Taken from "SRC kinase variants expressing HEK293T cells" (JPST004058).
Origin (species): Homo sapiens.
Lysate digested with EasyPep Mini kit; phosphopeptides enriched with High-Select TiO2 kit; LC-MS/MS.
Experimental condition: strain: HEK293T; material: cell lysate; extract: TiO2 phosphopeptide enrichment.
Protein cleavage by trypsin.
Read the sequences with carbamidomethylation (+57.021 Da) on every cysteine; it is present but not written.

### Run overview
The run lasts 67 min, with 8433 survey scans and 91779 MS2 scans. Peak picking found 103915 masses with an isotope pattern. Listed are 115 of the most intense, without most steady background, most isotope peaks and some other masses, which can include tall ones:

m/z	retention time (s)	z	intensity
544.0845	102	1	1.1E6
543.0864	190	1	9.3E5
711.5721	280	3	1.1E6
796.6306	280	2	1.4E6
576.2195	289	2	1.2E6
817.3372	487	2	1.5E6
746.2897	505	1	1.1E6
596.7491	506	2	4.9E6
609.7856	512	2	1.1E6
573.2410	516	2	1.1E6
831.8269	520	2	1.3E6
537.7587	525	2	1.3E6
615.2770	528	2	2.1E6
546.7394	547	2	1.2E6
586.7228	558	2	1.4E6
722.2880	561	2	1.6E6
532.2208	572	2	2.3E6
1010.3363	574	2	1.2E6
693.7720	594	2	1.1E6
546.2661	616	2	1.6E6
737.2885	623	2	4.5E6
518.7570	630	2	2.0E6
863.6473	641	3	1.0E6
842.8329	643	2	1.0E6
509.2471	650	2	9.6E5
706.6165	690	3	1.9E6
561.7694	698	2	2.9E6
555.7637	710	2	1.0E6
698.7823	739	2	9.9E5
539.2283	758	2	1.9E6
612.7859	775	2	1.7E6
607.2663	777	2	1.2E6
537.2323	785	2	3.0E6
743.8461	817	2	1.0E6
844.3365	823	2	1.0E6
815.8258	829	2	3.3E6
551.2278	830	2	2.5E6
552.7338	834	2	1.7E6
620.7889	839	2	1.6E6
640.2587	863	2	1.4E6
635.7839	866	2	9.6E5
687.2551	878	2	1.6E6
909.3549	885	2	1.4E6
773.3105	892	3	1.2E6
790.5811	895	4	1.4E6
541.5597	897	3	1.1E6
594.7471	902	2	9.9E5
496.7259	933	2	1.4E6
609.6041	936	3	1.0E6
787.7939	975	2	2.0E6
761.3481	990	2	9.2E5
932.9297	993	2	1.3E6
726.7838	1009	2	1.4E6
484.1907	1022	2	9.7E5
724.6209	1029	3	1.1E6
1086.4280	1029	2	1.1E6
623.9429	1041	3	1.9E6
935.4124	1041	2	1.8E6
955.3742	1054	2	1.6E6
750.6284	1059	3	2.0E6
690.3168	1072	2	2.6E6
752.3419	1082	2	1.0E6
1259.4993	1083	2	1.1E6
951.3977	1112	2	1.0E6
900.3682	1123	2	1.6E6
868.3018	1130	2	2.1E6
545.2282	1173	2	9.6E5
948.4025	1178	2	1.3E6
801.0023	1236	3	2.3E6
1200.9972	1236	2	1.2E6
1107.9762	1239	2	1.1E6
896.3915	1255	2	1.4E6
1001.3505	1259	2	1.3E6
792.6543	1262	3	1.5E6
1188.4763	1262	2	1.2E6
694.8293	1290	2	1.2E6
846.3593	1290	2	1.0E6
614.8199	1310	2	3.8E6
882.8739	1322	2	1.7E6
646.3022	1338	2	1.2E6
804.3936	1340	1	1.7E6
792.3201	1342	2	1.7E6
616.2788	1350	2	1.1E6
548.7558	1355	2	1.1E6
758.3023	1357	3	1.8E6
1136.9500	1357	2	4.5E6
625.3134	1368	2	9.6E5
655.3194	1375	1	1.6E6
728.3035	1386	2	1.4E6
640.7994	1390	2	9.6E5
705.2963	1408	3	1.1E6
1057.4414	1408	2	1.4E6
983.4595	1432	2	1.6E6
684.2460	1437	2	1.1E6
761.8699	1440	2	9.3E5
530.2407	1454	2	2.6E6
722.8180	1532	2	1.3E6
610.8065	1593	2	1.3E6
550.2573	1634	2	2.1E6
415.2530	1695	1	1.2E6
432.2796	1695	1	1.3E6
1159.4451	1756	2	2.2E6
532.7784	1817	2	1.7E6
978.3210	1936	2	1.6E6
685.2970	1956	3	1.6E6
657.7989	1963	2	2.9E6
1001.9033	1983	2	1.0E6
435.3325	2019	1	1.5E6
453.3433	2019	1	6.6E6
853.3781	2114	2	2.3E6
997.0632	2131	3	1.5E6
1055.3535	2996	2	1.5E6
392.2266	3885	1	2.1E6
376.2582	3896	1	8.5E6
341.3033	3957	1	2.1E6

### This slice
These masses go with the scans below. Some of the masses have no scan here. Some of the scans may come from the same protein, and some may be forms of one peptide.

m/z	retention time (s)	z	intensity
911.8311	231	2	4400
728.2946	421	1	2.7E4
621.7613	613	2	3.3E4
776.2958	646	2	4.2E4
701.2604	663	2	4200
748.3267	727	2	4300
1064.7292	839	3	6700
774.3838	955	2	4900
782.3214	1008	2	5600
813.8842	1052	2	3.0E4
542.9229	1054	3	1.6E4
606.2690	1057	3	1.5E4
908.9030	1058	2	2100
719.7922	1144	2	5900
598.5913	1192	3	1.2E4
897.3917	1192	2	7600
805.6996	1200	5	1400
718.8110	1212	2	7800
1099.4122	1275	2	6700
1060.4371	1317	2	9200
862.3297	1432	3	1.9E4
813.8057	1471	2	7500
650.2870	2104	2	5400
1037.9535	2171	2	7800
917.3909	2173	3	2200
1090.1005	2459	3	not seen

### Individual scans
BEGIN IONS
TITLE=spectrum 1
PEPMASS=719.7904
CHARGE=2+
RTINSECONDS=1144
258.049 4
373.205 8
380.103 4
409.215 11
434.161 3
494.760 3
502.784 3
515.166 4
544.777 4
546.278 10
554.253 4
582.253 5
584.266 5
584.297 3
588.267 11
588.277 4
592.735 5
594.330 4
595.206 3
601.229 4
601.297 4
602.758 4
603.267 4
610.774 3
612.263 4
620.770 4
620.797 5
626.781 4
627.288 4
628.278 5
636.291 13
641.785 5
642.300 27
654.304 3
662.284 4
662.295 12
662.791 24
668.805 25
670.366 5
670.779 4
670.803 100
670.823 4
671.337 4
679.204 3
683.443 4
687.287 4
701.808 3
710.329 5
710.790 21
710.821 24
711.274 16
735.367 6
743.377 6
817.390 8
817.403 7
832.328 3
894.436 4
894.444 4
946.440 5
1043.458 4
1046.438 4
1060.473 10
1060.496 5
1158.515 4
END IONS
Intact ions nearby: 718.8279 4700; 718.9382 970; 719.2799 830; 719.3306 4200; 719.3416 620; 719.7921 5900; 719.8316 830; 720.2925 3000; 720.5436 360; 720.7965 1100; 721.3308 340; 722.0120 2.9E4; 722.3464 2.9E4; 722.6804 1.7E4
Top hit: S[+79.9663]PNNEGDVHFSR [99%]
From: Zinc finger and BTB domain-containing protein 38 (ZBTB38, Q8NAP3)
Interpreted peaks: 670.80 = parent-H3PO4(2+), 710.79 = parent-H2O(2+), 711.27 = parent-NH3(2+), 636.29 = y11(2+), 409.22 = y3, 1060.47 = y9, 546.28 = y4, 817.39 = y7, 946.44 = y8, 627.29 = y11-H2O(2+), 1043.46 = y9-NH3, 679.20 = b6

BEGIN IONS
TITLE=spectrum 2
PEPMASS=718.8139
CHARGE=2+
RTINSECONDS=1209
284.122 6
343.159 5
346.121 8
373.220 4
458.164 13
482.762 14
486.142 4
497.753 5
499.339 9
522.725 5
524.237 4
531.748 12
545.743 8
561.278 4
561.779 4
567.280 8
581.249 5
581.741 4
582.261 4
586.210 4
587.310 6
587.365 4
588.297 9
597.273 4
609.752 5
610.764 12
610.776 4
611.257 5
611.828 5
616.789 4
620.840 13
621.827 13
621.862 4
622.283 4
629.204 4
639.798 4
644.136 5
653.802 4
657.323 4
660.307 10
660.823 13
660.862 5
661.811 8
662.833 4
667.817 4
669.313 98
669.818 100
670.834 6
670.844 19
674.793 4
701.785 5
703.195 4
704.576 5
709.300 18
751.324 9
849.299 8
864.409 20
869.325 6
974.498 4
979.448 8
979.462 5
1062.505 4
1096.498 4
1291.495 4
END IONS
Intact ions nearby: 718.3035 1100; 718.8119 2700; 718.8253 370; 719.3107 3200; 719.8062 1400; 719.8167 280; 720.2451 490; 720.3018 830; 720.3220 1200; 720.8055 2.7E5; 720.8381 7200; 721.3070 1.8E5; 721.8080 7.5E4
Top hit: YIT[+79.9663]PESS[+79.9663]PVRK [65%]; alternatively YIT[+79.9663]PES[+79.9663]SPVRK [15%]
Localization is not certain.
From: TBC1 domain family member 16 (TBC1D16, Q8TBP0), if the peptide is right
Interpreted peaks (best match): 669.82 = parent-H3PO4(2+), 864.41 = y7-H2O, 458.16 = b3, 531.75 = y9-H3PO4(2+), 499.34 = y4, 588.30 = y10-H3PO4(2+), 979.46 = y8, 1062.51 = y9-H3PO4

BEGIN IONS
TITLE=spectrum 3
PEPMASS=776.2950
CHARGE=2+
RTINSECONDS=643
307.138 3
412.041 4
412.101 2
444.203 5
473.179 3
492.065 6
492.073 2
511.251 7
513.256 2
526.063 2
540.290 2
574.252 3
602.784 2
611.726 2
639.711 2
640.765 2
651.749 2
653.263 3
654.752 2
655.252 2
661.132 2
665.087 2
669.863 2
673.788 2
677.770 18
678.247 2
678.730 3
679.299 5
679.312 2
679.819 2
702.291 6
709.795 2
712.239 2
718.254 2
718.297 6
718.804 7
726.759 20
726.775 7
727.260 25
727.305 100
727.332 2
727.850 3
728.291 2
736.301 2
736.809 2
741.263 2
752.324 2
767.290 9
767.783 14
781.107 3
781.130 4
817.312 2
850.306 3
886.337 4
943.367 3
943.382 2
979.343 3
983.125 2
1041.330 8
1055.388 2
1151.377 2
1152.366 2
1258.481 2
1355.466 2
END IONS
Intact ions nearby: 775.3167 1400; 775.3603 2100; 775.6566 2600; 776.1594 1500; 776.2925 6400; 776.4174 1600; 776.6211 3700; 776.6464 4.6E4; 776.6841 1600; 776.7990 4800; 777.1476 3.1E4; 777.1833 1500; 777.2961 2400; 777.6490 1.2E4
Top hit: VPGEQGS[+79.9663]DEEHCK [99%]
From: Protein timeless homolog (TIMELESS, Q9UNS1)
Interpreted peaks: 727.31 = parent-H3PO4(2+), 727.26 = y12(2+)+i, 726.76 = y12(2+), 677.77 = y12-H3PO4(2+), 767.78 = parent-NH3(2+), 767.29 = parent-H2O(2+), 1041.33 = y8, 511.25 = b5, 702.29 = y5, 444.20 = y3, 886.34 = y7-H3PO4, 850.31 = b8, 943.37 = y8-H3PO4, 979.34 = b9, 307.14 = y2, 1151.38 = y9-H2O, 752.32 = b8-H3PO4, 817.31 = y6, 1355.47 = y11, 718.25 = b7-NH3, 1152.37 = y9-NH3

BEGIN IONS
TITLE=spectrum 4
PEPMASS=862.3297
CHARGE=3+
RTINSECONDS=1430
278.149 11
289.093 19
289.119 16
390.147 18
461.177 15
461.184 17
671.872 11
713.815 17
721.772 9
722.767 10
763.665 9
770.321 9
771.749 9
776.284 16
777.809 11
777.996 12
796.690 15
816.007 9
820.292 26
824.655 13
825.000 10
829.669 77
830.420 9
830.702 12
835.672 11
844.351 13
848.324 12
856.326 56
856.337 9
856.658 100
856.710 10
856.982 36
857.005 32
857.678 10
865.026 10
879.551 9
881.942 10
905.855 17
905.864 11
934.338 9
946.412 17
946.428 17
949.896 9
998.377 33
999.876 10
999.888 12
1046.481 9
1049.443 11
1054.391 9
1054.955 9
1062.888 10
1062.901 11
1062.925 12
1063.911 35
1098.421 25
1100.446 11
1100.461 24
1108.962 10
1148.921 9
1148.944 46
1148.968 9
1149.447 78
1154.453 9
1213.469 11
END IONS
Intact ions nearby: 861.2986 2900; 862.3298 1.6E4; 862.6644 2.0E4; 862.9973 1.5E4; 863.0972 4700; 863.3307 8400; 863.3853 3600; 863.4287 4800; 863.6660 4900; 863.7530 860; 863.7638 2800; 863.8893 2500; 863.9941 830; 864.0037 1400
Top hit: CQTAEADS[+79.9663]ESDHEVPEPESEMK [50%]; alternatively CQTAEADSES[+79.9663]DHEVPEPESEMK [40%]
Localization is not certain.
From: Condensin complex subunit 3 (NCAPG, Q9BPX3)
Interpreted peaks (best match): 856.66 = parent-NH3(3+), 1149.45 = y20(2+)+i, 829.67 = parent-H3PO4(3+), 856.33 = parent-H2O(3+), 1148.94 = y20(2+), 998.38 = y17(2+), 820.29 = b14(2+), 1098.42 = y19(2+), 289.09 = b2, 390.15 = b3, 946.41 = y8, 713.82 = y12(2+), 461.18 = b4, 776.28 = b7, 1049.44 = y19-H3PO4(2+), 1062.90 = y18(2+), 278.15 = y2, 721.77 = b13-H3PO4(2+), 1054.39 = y18-NH3(2+)

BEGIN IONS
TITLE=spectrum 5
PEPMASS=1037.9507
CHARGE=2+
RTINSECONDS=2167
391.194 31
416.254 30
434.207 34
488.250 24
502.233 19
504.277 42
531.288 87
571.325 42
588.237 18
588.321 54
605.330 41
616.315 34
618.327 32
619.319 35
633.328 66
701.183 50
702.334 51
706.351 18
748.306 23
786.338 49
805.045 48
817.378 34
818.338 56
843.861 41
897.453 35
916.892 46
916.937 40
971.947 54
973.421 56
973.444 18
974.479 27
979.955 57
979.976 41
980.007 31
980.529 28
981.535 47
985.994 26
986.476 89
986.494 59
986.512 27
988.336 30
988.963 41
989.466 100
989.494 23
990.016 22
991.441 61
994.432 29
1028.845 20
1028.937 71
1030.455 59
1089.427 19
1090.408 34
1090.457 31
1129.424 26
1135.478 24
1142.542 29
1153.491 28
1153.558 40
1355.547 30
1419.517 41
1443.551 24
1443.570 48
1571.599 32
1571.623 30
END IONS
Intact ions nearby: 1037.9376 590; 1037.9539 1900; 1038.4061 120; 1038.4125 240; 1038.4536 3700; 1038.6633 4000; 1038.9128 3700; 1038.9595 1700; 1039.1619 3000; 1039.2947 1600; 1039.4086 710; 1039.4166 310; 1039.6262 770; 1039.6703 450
Top hit: GSVFLESDSS[+79.9663]PPSSSDAGLR [95%]
From: TBC1 domain family member 16 (TBC1D16, Q8TBP0)
Interpreted peaks: 531.29 = y5, 1028.94 = parent-H2O(2+), 633.33 = b6, 991.44 = b10-H3PO4, 986.49 = y10, 702.33 = b7-H2O, 504.28 = b5, 605.33 = a6, 988.96 = parent-H3PO4(2+), 916.94 = y18-H3PO4(2+), 817.38 = b8-H2O, 618.33 = y6, 391.19 = b4, 416.25 = y4, 1355.55 = y13, 1571.62 = y15, 1142.54 = y12-H3PO4, 1153.49 = y11, 1135.48 = y11-H2O, 1089.43 = b10

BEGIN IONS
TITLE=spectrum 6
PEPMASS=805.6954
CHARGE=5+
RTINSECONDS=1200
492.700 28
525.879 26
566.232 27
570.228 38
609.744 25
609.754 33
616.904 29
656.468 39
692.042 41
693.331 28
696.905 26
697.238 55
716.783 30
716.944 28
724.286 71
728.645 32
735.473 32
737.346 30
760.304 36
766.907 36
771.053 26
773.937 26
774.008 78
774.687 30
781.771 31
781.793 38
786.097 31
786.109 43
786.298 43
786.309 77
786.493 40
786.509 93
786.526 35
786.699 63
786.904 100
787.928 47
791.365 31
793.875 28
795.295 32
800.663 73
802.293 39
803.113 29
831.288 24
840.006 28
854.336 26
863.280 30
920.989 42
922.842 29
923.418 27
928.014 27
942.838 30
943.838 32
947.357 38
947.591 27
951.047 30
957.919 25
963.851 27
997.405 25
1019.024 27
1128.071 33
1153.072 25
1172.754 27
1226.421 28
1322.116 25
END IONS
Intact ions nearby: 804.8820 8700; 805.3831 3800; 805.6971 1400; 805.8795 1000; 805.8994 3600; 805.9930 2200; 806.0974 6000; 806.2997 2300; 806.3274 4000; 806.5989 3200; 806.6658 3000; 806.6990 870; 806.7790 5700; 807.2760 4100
Top hit: [-17.0265]-QKPES[+79.9663]DDDS[+79.9663]DRENKGEDTEMQNDSFHSDSHMDR [55%]; alternatively [-17.0265]-QKPES[+79.9663]DDDSDRENKGEDT[+79.9663]EMQNDSFHSDSHMDR [35%]
Localization is not certain.
From: Protein IWS1 homolog (IWS1, Q96ST2)
Interpreted peaks (best match): 724.29 = y12(2+), 786.70 = parent-H3PO4(5+)+3i, 697.24 = b17(3+)+i, 786.30 = parent-H3PO4(5+)+i, 786.49 = parent-H3PO4(5+)+2i, 802.29 = parent-NH3(5+), 760.30 = y6, 609.75 = y10(2+), 786.10 = parent-H3PO4(5+), 863.28 = b7, 492.70 = y8(2+), 566.23 = y9(2+), 525.88 = y13(3+), 696.91 = b17(3+)

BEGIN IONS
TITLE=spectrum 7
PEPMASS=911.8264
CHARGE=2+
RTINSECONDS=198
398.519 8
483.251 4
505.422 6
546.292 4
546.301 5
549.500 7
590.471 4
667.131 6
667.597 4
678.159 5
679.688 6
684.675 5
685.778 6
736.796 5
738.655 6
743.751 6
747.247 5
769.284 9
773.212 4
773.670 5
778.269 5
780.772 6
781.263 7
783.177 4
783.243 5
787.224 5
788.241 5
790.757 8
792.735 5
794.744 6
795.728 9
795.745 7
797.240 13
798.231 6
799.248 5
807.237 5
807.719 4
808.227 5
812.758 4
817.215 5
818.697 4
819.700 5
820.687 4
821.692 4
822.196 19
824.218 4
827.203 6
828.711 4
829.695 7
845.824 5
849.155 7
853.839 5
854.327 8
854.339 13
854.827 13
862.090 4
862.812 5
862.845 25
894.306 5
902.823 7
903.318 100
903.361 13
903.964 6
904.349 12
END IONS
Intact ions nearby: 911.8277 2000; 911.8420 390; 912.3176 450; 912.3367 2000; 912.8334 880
Top hit: QKPES[+79.9663]DDDS[+79.9663]DRENK [60%]
From: Protein IWS1 homolog (IWS1, Q96ST2), if the peptide is right
Interpreted peaks: 903.32 = parent-NH3(2+), 862.85 = parent-H3PO4(2+), 902.82 = parent-H2O(2+), 546.30 = y4, 483.25 = b4

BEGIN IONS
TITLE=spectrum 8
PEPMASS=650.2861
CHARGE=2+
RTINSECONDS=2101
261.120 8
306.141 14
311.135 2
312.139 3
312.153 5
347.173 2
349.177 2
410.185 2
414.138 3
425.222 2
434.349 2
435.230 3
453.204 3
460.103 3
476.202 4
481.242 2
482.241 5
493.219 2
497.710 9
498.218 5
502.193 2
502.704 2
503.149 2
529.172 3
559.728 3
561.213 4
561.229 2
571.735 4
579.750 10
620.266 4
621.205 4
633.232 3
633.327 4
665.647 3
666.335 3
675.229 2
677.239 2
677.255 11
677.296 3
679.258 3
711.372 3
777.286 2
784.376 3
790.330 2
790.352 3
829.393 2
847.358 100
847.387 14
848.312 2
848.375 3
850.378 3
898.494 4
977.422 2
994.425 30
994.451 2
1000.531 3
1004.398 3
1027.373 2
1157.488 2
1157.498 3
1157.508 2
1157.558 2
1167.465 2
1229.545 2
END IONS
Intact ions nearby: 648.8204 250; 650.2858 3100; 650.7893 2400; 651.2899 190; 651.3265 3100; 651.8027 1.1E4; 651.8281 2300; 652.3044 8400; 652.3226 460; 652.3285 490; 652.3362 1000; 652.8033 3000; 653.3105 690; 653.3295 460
Top hit: AAYFGIY[+79.9663]DTAK [99%]
From: ADP/ATP translocase 2 (SLC25A5, P05141)
Interpreted peaks: 847.36 = y7, 994.43 = y8, 306.14 = b3, 677.26 = y5, 497.71 = y8(2+), 561.21 = internal FGIY[+79.9663], 414.14 = internal GIY[+79.9663], 529.17 = internal GIY[+79.9663]D, 481.24 = internal YFGI, 1157.49 = y9, 790.33 = y6

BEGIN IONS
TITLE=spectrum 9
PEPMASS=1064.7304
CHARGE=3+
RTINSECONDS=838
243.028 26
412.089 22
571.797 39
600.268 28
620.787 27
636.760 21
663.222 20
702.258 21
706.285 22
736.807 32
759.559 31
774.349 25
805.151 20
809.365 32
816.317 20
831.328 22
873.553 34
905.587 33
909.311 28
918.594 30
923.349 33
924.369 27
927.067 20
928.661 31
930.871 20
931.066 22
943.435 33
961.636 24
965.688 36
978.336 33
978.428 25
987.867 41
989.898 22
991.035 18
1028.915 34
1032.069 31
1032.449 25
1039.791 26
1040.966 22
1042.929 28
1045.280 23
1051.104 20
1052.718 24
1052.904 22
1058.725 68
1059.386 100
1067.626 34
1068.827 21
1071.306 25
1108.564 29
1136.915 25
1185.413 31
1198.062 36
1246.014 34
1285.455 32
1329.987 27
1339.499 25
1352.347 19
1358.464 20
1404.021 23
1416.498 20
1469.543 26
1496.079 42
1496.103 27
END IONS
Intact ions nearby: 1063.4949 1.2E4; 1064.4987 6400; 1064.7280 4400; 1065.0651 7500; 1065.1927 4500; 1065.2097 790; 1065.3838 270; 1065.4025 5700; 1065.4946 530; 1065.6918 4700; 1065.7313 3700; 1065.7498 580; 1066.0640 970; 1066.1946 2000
Top hit: EEEEGQEEEEEEDEGAKSDQAEEGGS[+79.9663]EK [40%]; alternatively EEEEGQEEEEEEDEGAKS[+79.9663]DQAEEGGSEK [20%]
Localization is not certain.
From: Neurofilament medium polypeptide (NEFM, P07197), if the peptide is right
Interpreted peaks (best match): 1058.73 = parent-H2O(3+), 987.87 = y18(2+), 923.35 = y17(2+), 736.81 = y14(2+), 1032.07 = parent-H3PO4(3+), 1329.99 = y24-NH3(2+), 702.26 = b6

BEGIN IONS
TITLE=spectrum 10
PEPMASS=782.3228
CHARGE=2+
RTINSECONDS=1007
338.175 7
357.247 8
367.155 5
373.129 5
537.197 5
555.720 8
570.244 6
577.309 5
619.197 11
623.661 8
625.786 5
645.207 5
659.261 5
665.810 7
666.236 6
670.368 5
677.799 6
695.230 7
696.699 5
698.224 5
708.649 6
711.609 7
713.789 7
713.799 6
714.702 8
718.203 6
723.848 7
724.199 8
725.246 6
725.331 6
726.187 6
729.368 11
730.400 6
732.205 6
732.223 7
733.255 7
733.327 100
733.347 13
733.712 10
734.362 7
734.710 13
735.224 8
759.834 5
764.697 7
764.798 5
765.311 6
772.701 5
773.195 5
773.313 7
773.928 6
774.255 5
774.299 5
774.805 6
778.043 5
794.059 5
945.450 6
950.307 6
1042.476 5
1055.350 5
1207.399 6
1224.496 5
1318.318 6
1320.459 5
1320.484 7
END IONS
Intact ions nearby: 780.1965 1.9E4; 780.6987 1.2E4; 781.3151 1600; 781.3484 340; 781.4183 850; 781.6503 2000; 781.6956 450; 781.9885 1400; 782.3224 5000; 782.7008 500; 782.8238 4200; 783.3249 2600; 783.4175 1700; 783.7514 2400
Top hit: unknown

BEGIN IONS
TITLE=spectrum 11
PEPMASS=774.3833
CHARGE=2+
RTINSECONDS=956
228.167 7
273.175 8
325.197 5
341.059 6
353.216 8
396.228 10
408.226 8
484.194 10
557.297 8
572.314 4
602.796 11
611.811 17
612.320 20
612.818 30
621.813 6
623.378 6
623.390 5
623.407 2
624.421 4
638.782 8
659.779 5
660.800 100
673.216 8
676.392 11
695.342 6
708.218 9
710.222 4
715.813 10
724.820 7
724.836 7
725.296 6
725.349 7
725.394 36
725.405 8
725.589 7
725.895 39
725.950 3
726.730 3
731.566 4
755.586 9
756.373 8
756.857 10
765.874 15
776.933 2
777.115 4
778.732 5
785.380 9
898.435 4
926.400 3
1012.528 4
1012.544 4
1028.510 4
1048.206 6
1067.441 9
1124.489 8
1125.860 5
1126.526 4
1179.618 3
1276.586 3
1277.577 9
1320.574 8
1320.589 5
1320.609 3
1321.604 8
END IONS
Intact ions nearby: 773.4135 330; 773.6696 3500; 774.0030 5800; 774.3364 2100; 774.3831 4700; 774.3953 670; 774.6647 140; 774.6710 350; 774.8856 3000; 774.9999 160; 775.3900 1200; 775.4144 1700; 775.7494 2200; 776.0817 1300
Top hit: VKPVGAAGGSSTPS[+79.9663]PR [55%]; alternatively VKPVGAAGGSS[+79.9663]TPSPR [25%]; alternatively VKPVGAAGGS[+79.9663]STPSPR [15%]
Localization is not certain.
From: Killer cell lectin-like receptor subfamily G member 2 (KLRG2, A4D1S0)
Interpreted peaks (best match): 660.80 = y14(2+), 725.90 = parent-H3PO4(2+)+i, 725.39 = parent-H3PO4(2+), 611.81 = y14-H3PO4(2+), 765.87 = parent-NH3(2+), 1067.44 = y11, 1124.49 = y12, 1321.60 = y14+i, 228.17 = b2, 724.84 = y15(2+), 1320.59 = y14, 623.39 = b7, 898.44 = y10-H3PO4, 1012.54 = b12, 1276.59 = b14

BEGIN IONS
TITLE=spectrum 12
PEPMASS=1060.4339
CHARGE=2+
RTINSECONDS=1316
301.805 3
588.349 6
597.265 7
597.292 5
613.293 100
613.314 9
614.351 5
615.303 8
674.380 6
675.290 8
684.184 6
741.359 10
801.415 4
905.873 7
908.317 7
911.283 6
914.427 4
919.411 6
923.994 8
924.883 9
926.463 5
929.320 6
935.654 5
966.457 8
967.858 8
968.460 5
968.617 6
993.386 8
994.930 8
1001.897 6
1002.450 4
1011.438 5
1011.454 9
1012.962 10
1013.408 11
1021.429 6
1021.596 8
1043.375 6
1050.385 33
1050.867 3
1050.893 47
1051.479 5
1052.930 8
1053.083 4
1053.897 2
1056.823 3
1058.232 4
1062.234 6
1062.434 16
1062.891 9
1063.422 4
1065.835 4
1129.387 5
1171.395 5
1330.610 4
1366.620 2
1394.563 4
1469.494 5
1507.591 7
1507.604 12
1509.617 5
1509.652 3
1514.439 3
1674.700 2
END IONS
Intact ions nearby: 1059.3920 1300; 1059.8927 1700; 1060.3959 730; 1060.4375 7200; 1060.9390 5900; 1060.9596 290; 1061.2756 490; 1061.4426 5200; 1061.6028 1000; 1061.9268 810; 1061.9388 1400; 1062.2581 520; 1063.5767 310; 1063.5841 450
Top hit: CLPTS[+79.9663]DSSPEPQQPPEDR [20%]; alternatively CLPTSDSS[+79.9663]PEPQQPPEDR [20%]; alternatively CLPTSDS[+79.9663]SPEPQQPPEDR [10%]; alternatively CLPT[+79.9663]SDSSPEPQQPPEDR [10%]
Localization is not certain.
From: Centrosomal protein of 131 kDa (CEP131, Q9UPN4), if the peptide is right
Interpreted peaks (best match): 613.29 = y5, 741.36 = y6, 1011.45 = parent-H3PO4(2+), 675.29 = y12-NH3(2+), 966.46 = y8, 1507.59 = b13, 1366.62 = y12

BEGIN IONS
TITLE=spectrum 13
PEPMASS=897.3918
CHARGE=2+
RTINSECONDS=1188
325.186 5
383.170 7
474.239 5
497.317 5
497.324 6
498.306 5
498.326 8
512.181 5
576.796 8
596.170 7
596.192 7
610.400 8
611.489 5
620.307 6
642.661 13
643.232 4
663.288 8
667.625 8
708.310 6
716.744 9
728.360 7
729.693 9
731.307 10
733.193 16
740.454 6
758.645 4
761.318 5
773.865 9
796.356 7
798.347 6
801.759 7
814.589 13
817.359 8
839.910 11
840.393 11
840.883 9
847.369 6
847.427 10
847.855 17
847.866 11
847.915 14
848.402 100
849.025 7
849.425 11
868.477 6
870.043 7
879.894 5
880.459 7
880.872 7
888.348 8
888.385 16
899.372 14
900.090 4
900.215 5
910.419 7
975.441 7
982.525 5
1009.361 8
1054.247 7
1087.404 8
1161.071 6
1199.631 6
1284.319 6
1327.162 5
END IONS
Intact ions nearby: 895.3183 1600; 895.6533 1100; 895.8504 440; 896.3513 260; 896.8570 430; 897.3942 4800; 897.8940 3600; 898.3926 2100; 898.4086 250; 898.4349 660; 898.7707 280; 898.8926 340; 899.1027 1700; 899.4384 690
Top hit: NQAS[+79.9663]DSENEELPKPR [70%]; alternatively NQASDS[+79.9663]ENEELPKPR [20%]
Localization is not certain.
From: Protein IWS1 homolog (IWS1, Q96ST2)
Interpreted peaks (best match): 848.40 = parent-H3PO4(2+), 888.39 = parent-H2O(2+), 610.40 = y5, 596.17 = b5, 383.17 = b4-H3PO4, 868.48 = y7, 497.32 = y4, 982.53 = y8

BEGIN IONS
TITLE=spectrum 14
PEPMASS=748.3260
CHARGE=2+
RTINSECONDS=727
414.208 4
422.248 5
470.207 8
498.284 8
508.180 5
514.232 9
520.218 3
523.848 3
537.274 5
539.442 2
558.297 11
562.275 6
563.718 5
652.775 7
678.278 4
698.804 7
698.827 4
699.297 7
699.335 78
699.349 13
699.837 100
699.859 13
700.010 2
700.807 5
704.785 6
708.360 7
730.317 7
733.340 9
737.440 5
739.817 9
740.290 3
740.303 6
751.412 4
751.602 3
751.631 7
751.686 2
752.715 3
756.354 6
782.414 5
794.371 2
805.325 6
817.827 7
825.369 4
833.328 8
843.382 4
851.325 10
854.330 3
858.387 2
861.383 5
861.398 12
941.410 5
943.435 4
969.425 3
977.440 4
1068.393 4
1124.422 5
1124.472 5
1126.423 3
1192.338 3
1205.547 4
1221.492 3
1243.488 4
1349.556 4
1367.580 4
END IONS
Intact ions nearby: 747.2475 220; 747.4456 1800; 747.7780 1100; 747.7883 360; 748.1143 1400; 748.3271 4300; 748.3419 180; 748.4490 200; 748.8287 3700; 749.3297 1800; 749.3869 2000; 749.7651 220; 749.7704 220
Top hit: PRVS[+79.9663]DSESEGPQK [99%]
From: Protein IWS1 homolog (IWS1, Q96ST2)
Interpreted peaks: 699.84 = parent-H3PO4(2+)+i, 699.34 = parent-H3PO4(2+), 861.40 = y8, 558.30 = y5, 851.33 = b7, 739.82 = parent-NH3(2+), 833.33 = b7-H2O, 756.35 = y7-H2O, 537.27 = b5-H3PO4, 1124.42 = b10, 422.25 = b4-H3PO4, 1349.56 = b12, 843.38 = y8-H2O, 520.22 = b4, 969.43 = b9-H3PO4, 1221.49 = b11

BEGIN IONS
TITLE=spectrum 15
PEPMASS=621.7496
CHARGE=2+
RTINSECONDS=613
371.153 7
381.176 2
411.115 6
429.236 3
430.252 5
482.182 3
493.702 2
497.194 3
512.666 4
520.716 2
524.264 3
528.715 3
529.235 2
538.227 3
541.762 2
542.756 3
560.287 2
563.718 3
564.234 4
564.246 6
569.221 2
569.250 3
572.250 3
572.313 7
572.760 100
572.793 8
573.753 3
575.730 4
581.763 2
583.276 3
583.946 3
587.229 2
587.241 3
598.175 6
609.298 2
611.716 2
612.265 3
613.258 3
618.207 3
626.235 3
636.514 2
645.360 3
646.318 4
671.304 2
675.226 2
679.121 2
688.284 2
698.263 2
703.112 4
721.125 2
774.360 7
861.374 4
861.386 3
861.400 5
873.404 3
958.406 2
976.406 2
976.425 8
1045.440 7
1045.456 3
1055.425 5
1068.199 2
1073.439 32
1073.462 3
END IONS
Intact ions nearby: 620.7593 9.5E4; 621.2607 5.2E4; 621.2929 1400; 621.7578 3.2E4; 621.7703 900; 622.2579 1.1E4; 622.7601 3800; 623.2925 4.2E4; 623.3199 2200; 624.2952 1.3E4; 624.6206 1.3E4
Top hit: VS[+79.9663]DSESEGPQK [98%]
From: Protein IWS1 homolog (IWS1, Q96ST2)
Interpreted peaks: 572.76 = parent-H3PO4(2+), 976.43 = y9, 774.36 = y7, 1045.44 = y10-H3PO4, 371.15 = b4-H3PO4, 598.18 = b5, 861.40 = y8, 587.23 = b6-H3PO4, 958.41 = y9-H2O

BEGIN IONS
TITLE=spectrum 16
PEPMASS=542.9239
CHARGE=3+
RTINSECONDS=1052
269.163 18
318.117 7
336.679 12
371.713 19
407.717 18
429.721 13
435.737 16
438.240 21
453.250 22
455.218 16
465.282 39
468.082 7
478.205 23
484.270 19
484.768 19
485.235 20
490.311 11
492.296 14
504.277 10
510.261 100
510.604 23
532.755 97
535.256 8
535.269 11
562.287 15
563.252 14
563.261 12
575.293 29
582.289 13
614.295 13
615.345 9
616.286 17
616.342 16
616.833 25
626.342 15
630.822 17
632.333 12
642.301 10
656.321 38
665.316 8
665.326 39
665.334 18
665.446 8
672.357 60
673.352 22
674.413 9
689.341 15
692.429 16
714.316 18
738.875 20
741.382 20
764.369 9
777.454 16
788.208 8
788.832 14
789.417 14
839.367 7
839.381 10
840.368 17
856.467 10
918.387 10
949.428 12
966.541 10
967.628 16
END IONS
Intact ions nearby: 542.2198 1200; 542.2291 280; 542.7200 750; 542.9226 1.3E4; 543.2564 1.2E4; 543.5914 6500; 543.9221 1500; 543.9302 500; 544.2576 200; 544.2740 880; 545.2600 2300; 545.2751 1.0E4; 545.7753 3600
Top hit: AKS[+79.9663]PVPKS[+79.9663]PVEEAK [99%]
From: Neurofilament medium polypeptide (NEFM, P07197)
Interpreted peaks: 510.26 = parent-H3PO4(3+), 532.76 = y9(2+), 672.36 = y6, 665.33 = y12-H3PO4(2+), 465.28 = b5-H3PO4, 656.32 = b12-H3PO4(2+), 478.21 = b8(2+), 741.38 = y7-H3PO4, 714.32 = y12(2+), 269.16 = b3-H3PO4, 630.82 = y11(2+), 455.22 = internal PVEE, 582.29 = y10(2+), 563.26 = b5, 949.43 = y8-H2O, 336.68 = y6(2+), 642.30 = b6-H2O, 966.54 = y9-H3PO4, 839.37 = y7

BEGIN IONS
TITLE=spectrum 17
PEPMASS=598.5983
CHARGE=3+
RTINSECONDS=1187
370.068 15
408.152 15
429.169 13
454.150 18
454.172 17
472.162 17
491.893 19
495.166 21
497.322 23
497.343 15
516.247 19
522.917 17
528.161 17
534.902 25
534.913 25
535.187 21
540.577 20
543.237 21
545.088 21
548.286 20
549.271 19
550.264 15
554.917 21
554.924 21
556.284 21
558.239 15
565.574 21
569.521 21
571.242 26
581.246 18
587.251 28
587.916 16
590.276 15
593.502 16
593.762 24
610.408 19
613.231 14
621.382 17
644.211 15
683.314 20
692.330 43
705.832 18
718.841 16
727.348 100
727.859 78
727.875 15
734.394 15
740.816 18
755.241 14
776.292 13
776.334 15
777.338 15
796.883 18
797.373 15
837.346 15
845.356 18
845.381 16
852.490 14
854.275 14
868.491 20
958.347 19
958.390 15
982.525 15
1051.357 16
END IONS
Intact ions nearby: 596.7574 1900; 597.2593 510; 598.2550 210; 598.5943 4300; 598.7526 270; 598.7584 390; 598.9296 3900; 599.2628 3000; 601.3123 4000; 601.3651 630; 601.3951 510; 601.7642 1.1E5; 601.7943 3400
Top hit: NQAS[+79.9663]DSENEELPKPR [70%]; alternatively NQASDS[+79.9663]ENEELPKPR [25%]
Localization is not certain.
From: Protein IWS1 homolog (IWS1, Q96ST2)
Interpreted peaks (best match): 727.35 = y13-H3PO4(2+), 497.32 = y4, 556.28 = y9(2+), 868.49 = y7, 610.41 = y5, 740.82 = y12(2+), 982.53 = y8, 776.33 = y13(2+)

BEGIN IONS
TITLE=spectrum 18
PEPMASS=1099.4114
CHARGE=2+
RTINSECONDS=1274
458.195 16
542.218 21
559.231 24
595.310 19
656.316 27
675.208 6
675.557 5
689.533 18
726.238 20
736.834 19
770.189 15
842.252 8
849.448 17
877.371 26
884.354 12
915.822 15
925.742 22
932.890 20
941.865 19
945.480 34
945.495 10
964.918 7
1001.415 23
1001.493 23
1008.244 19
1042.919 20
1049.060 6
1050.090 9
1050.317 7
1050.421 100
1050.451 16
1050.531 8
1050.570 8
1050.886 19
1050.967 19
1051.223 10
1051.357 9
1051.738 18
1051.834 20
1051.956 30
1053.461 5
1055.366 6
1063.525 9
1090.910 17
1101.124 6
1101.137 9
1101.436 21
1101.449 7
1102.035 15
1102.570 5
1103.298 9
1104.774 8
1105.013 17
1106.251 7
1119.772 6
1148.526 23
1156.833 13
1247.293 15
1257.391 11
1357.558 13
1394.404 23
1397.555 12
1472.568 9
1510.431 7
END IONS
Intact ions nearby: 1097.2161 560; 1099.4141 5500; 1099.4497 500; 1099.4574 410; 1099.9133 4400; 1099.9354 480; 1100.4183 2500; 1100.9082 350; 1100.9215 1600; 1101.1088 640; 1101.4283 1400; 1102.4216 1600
Top hit: DSNELS[+79.9663]DSAGEEDS[+79.9663]ADLKR [40%]; alternatively DS[+79.9663]NELSDSAGEEDS[+79.9663]ADLKR [10%]; alternatively DSNELS[+79.9663]DS[+79.9663]AGEEDSADLKR [5%]
Localization is not certain.
From: ATPase MORC2 (MORC2, Q9Y6X9), if the peptide is right
Interpreted peaks (best match): 1050.42 = parent-H3PO4(2+), 559.23 = b5, 542.22 = b5-NH3, 726.24 = b6, 1090.91 = parent-NH3(2+), 1357.56 = y12, 1472.57 = y13

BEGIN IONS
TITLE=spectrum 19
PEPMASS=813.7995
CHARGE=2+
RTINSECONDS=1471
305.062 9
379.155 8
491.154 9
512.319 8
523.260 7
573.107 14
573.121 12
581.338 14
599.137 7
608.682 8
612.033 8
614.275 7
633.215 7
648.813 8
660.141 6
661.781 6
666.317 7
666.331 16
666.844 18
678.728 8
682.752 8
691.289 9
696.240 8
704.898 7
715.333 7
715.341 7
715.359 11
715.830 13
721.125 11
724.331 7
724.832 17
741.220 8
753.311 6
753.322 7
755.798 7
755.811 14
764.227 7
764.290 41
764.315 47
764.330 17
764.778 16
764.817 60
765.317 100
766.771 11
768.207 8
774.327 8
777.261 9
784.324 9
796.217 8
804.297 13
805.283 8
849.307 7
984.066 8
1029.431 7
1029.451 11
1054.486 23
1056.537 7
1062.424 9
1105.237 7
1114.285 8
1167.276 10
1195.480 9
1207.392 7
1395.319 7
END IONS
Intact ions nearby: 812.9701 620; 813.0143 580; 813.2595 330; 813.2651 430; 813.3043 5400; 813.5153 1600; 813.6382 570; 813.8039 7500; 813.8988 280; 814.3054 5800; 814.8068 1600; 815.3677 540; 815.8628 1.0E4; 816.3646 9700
Top hit: HS[+79.9663]TS[+79.9663]PASSEYSWK [70%]; alternatively HS[+79.9663]T[+79.9663]SPASSEYSWK [10%]; alternatively HST[+79.9663]S[+79.9663]PASSEYSWK [5%]
Localization is not certain.
From: Tetratricopeptide repeat protein 14 (TTC14, Q96N46)
Interpreted peaks (best match): 765.32 = parent-H3PO4(2+)+i, 764.82 = parent-H3PO4(2+), 1054.49 = y9, 573.11 = b4, 305.06 = b2, 805.28 = parent-NH3(2+), 1207.39 = b10, 661.78 = y11(2+)

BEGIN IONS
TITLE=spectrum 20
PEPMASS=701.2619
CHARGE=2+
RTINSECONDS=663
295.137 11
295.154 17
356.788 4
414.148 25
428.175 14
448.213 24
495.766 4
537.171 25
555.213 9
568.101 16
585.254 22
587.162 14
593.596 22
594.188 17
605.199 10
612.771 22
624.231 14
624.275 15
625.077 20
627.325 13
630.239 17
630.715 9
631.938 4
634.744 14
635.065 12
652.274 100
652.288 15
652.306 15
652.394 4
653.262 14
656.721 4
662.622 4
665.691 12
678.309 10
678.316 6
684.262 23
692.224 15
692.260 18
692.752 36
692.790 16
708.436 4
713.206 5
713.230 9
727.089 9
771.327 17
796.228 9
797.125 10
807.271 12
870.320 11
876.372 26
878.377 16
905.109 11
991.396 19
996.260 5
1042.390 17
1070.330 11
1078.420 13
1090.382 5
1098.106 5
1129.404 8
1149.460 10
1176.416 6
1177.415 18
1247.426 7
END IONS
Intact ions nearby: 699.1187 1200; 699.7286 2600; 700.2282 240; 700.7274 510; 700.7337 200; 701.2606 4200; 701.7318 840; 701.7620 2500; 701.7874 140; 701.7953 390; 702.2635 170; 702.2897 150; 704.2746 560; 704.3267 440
Top hit: GPASDS[+79.9663]ETEDASR [95%]
From: Protein IWS1 homolog (IWS1, Q96ST2)
Interpreted peaks: 652.27 = parent-H3PO4(2+), 692.75 = parent-NH3(2+), 876.37 = y8-H3PO4, 448.21 = y4, 991.40 = y9-H3PO4, 692.26 = parent-H2O(2+), 1042.39 = b11-H3PO4, 428.18 = b5, 624.23 = y11(2+), 1078.42 = y10-H3PO4, 807.27 = b8-H2O, 295.14 = b4-H2O, 678.31 = y6, 1149.46 = y11-H3PO4, 1247.43 = y11, 1176.42 = y10

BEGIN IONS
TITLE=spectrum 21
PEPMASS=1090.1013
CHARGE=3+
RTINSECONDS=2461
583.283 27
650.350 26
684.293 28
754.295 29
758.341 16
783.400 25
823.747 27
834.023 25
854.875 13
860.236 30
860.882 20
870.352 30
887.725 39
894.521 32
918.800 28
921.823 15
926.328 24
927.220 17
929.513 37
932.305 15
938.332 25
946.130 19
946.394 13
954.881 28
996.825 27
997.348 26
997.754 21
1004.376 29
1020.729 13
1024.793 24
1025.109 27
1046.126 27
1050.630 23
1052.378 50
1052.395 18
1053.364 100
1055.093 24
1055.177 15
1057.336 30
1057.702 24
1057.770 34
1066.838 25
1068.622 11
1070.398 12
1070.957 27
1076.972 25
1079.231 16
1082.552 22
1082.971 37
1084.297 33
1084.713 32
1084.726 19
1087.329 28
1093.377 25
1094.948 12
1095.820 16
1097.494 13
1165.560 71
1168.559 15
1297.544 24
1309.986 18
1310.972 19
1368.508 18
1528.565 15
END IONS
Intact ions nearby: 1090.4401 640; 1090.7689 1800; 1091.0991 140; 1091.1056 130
Top hit: VLS[+79.9663]GNCNHQEGTSS[+79.9663]DDELPSAEMIDFQK [20%]; alternatively VLS[+79.9663]GNCNHQEGTS[+79.9663]SDDELPSAEMIDFQK [15%]; alternatively VLSGNCNHQEGTS[+79.9663]S[+79.9663]DDELPSAEMIDFQK [10%]; alternatively VLS[+79.9663]GNCNHQEGT[+79.9663]SSDDELPSAEMIDFQK [5%]
Localization is not certain.
From: Intron Large complex component GCFC2 (GCFC2, P16383), if the peptide is right
Interpreted peaks (best match): 1165.56 = y10, 1052.38 = b18(2+), 583.28 = y10(2+), 650.35 = y5, 1309.99 = b23(2+), 1528.57 = y26(2+), 946.39 = y16(2+)

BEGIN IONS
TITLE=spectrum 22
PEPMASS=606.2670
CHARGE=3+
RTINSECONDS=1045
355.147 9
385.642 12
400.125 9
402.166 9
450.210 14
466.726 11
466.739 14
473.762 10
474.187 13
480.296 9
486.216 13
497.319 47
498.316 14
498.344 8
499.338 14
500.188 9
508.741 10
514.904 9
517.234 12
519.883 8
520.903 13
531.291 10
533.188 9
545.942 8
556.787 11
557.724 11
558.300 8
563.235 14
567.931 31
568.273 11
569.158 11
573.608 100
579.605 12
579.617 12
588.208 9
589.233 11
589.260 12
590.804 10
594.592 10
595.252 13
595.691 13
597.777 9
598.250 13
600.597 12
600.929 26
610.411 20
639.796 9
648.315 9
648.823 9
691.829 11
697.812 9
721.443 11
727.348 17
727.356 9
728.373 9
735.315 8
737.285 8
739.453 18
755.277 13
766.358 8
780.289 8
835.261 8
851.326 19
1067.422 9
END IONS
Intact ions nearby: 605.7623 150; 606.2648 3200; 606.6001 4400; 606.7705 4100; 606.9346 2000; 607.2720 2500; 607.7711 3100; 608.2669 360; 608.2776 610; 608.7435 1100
Top hit: HQASDS[+79.9663]ENEELPKPR [98%]
From: Protein IWS1 homolog (IWS1, Q96ST2)
Interpreted peaks: 573.61 = parent-H3PO4(3+), 497.32 = y4, 610.41 = y5, 851.33 = b8-H3PO4, 739.45 = y6, 727.35 = y13-H3PO4(2+), 595.69 = b10-NH3(2+), 600.60 = parent-NH3(3+), 691.83 = y12-H3PO4(2+), 721.44 = y6-H2O, 590.80 = y10-H3PO4(2+), 648.32 = y11-H3PO4(2+), 639.80 = y10(2+), 402.17 = internal QASD, 480.30 = y4-NH3, 737.29 = b7-H3PO4, 835.26 = b7

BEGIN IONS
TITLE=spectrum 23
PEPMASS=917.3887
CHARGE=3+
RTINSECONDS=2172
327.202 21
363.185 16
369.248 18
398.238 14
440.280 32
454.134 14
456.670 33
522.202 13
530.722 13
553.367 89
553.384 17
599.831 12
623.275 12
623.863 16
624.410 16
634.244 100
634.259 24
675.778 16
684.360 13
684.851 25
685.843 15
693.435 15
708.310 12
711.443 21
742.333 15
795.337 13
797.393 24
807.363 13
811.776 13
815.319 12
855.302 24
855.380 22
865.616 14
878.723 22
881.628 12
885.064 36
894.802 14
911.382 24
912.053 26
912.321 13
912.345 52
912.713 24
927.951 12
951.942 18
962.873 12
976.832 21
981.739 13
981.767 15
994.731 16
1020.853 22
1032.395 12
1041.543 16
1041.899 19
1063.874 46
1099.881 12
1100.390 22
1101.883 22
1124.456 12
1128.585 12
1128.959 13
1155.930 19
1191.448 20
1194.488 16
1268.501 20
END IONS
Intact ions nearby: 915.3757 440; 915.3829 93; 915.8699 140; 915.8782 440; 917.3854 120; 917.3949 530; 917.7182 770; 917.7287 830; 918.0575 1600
Top hit: LAALALASSENSSS[+79.9663]TPEECEEMSEK [45%]; alternatively LAALALASSENSSST[+79.9663]PEECEEMSEK [25%]; alternatively LAALALASSENSS[+79.9663]STPEECEEMSEK [25%]
Localization is not certain.
From: Nucleolar protein 56 (NOP56, O00567)
Interpreted peaks (best match): 634.24 = y10(2+), 553.37 = b6, 912.35 = y7, 1063.87 = y18(2+), 456.67 = y7(2+), 440.28 = b5, 855.30 = y14(2+), 911.38 = parent-H2O(3+), 711.44 = b8, 327.20 = internal AALA, 976.83 = y16(2+), 1191.45 = y21(2+), 1155.93 = y20(2+), 369.25 = b4, 363.19 = y3, 1041.54 = b11, 624.41 = b7, 693.44 = b8-H2O, 912.32 = y15(2+), 811.78 = y13(2+), 1128.59 = b12, 623.28 = y5

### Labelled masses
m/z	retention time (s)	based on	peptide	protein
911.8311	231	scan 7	QKPES[+79.9663]DDDS[+79.9663]DRENK (uncertain)	IWS1, if the peptide is right
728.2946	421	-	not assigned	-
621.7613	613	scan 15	VS[+79.9663]DSESEGPQK	IWS1
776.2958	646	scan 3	VPGEQGS[+79.9663]DEEHCK	TIMELESS
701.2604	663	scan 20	GPASDS[+79.9663]ETEDASR	IWS1
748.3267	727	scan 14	PRVS[+79.9663]DSESEGPQK	IWS1
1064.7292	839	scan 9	EEEEGQEEEEEEDEGAKSDQAEEGGS[+79.9663]EK (only a guess)	NEFM, if the peptide is right
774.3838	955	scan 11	VKPVGAAGGSSTPS[+79.9663]PR (site uncertain)	KLRG2
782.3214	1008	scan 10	not assigned	-
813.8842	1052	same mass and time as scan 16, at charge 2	AKS[+79.9663]PVPKS[+79.9663]PVEEAK	NEFM
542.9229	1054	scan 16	AKS[+79.9663]PVPKS[+79.9663]PVEEAK	NEFM
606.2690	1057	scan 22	HQASDS[+79.9663]ENEELPKPR	IWS1
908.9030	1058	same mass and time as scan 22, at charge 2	HQASDS[+79.9663]ENEELPKPR	IWS1
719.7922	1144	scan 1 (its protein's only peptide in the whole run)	S[+79.9663]PNNEGDVHFSR	ZBTB38 (rests on one peptide)
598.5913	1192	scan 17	NQAS[+79.9663]DSENEELPKPR (site uncertain)	IWS1
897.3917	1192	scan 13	NQAS[+79.9663]DSENEELPKPR (site uncertain)	IWS1
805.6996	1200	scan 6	[-17.0265]-QKPES[+79.9663]DDDS[+79.9663]DRENKGEDTEMQNDSFHSDSHMDR (site uncertain)	IWS1
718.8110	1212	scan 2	YIT[+79.9663]PESS[+79.9663]PVRK (uncertain)	TBC1D16, if the peptide is right
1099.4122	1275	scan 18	DSNELS[+79.9663]DSAGEEDS[+79.9663]ADLKR (only a guess)	MORC2, if the peptide is right
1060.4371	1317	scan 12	CLPTS[+79.9663]DSSPEPQQPPEDR (only a guess)	CEP131, if the peptide is right
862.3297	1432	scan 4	CQTAEADS[+79.9663]ESDHEVPEPESEMK (site uncertain)	NCAPG
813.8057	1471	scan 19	HS[+79.9663]TS[+79.9663]PASSEYSWK (site uncertain)	TTC14
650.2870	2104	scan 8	AAYFGIY[+79.9663]DTAK	SLC25A5
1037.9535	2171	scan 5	GSVFLESDSS[+79.9663]PPSSSDAGLR	TBC1D16
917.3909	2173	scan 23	LAALALASSENSSS[+79.9663]TPEECEEMSEK (site uncertain)	NOP56
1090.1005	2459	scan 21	VLS[+79.9663]GNCNHQEGTSS[+79.9663]DDELPSAEMIDFQK (only a guess)	GCFC2, if the peptide is right

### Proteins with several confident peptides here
- Scans 6, 13, 14, 15, 17, 20 and 22: 6 peptides of Protein IWS1 homolog (IWS1, Q96ST2). These scans cover residues 232-246, 284-322 and 325-357 of its 819 residues. Scan 7 may belong here too.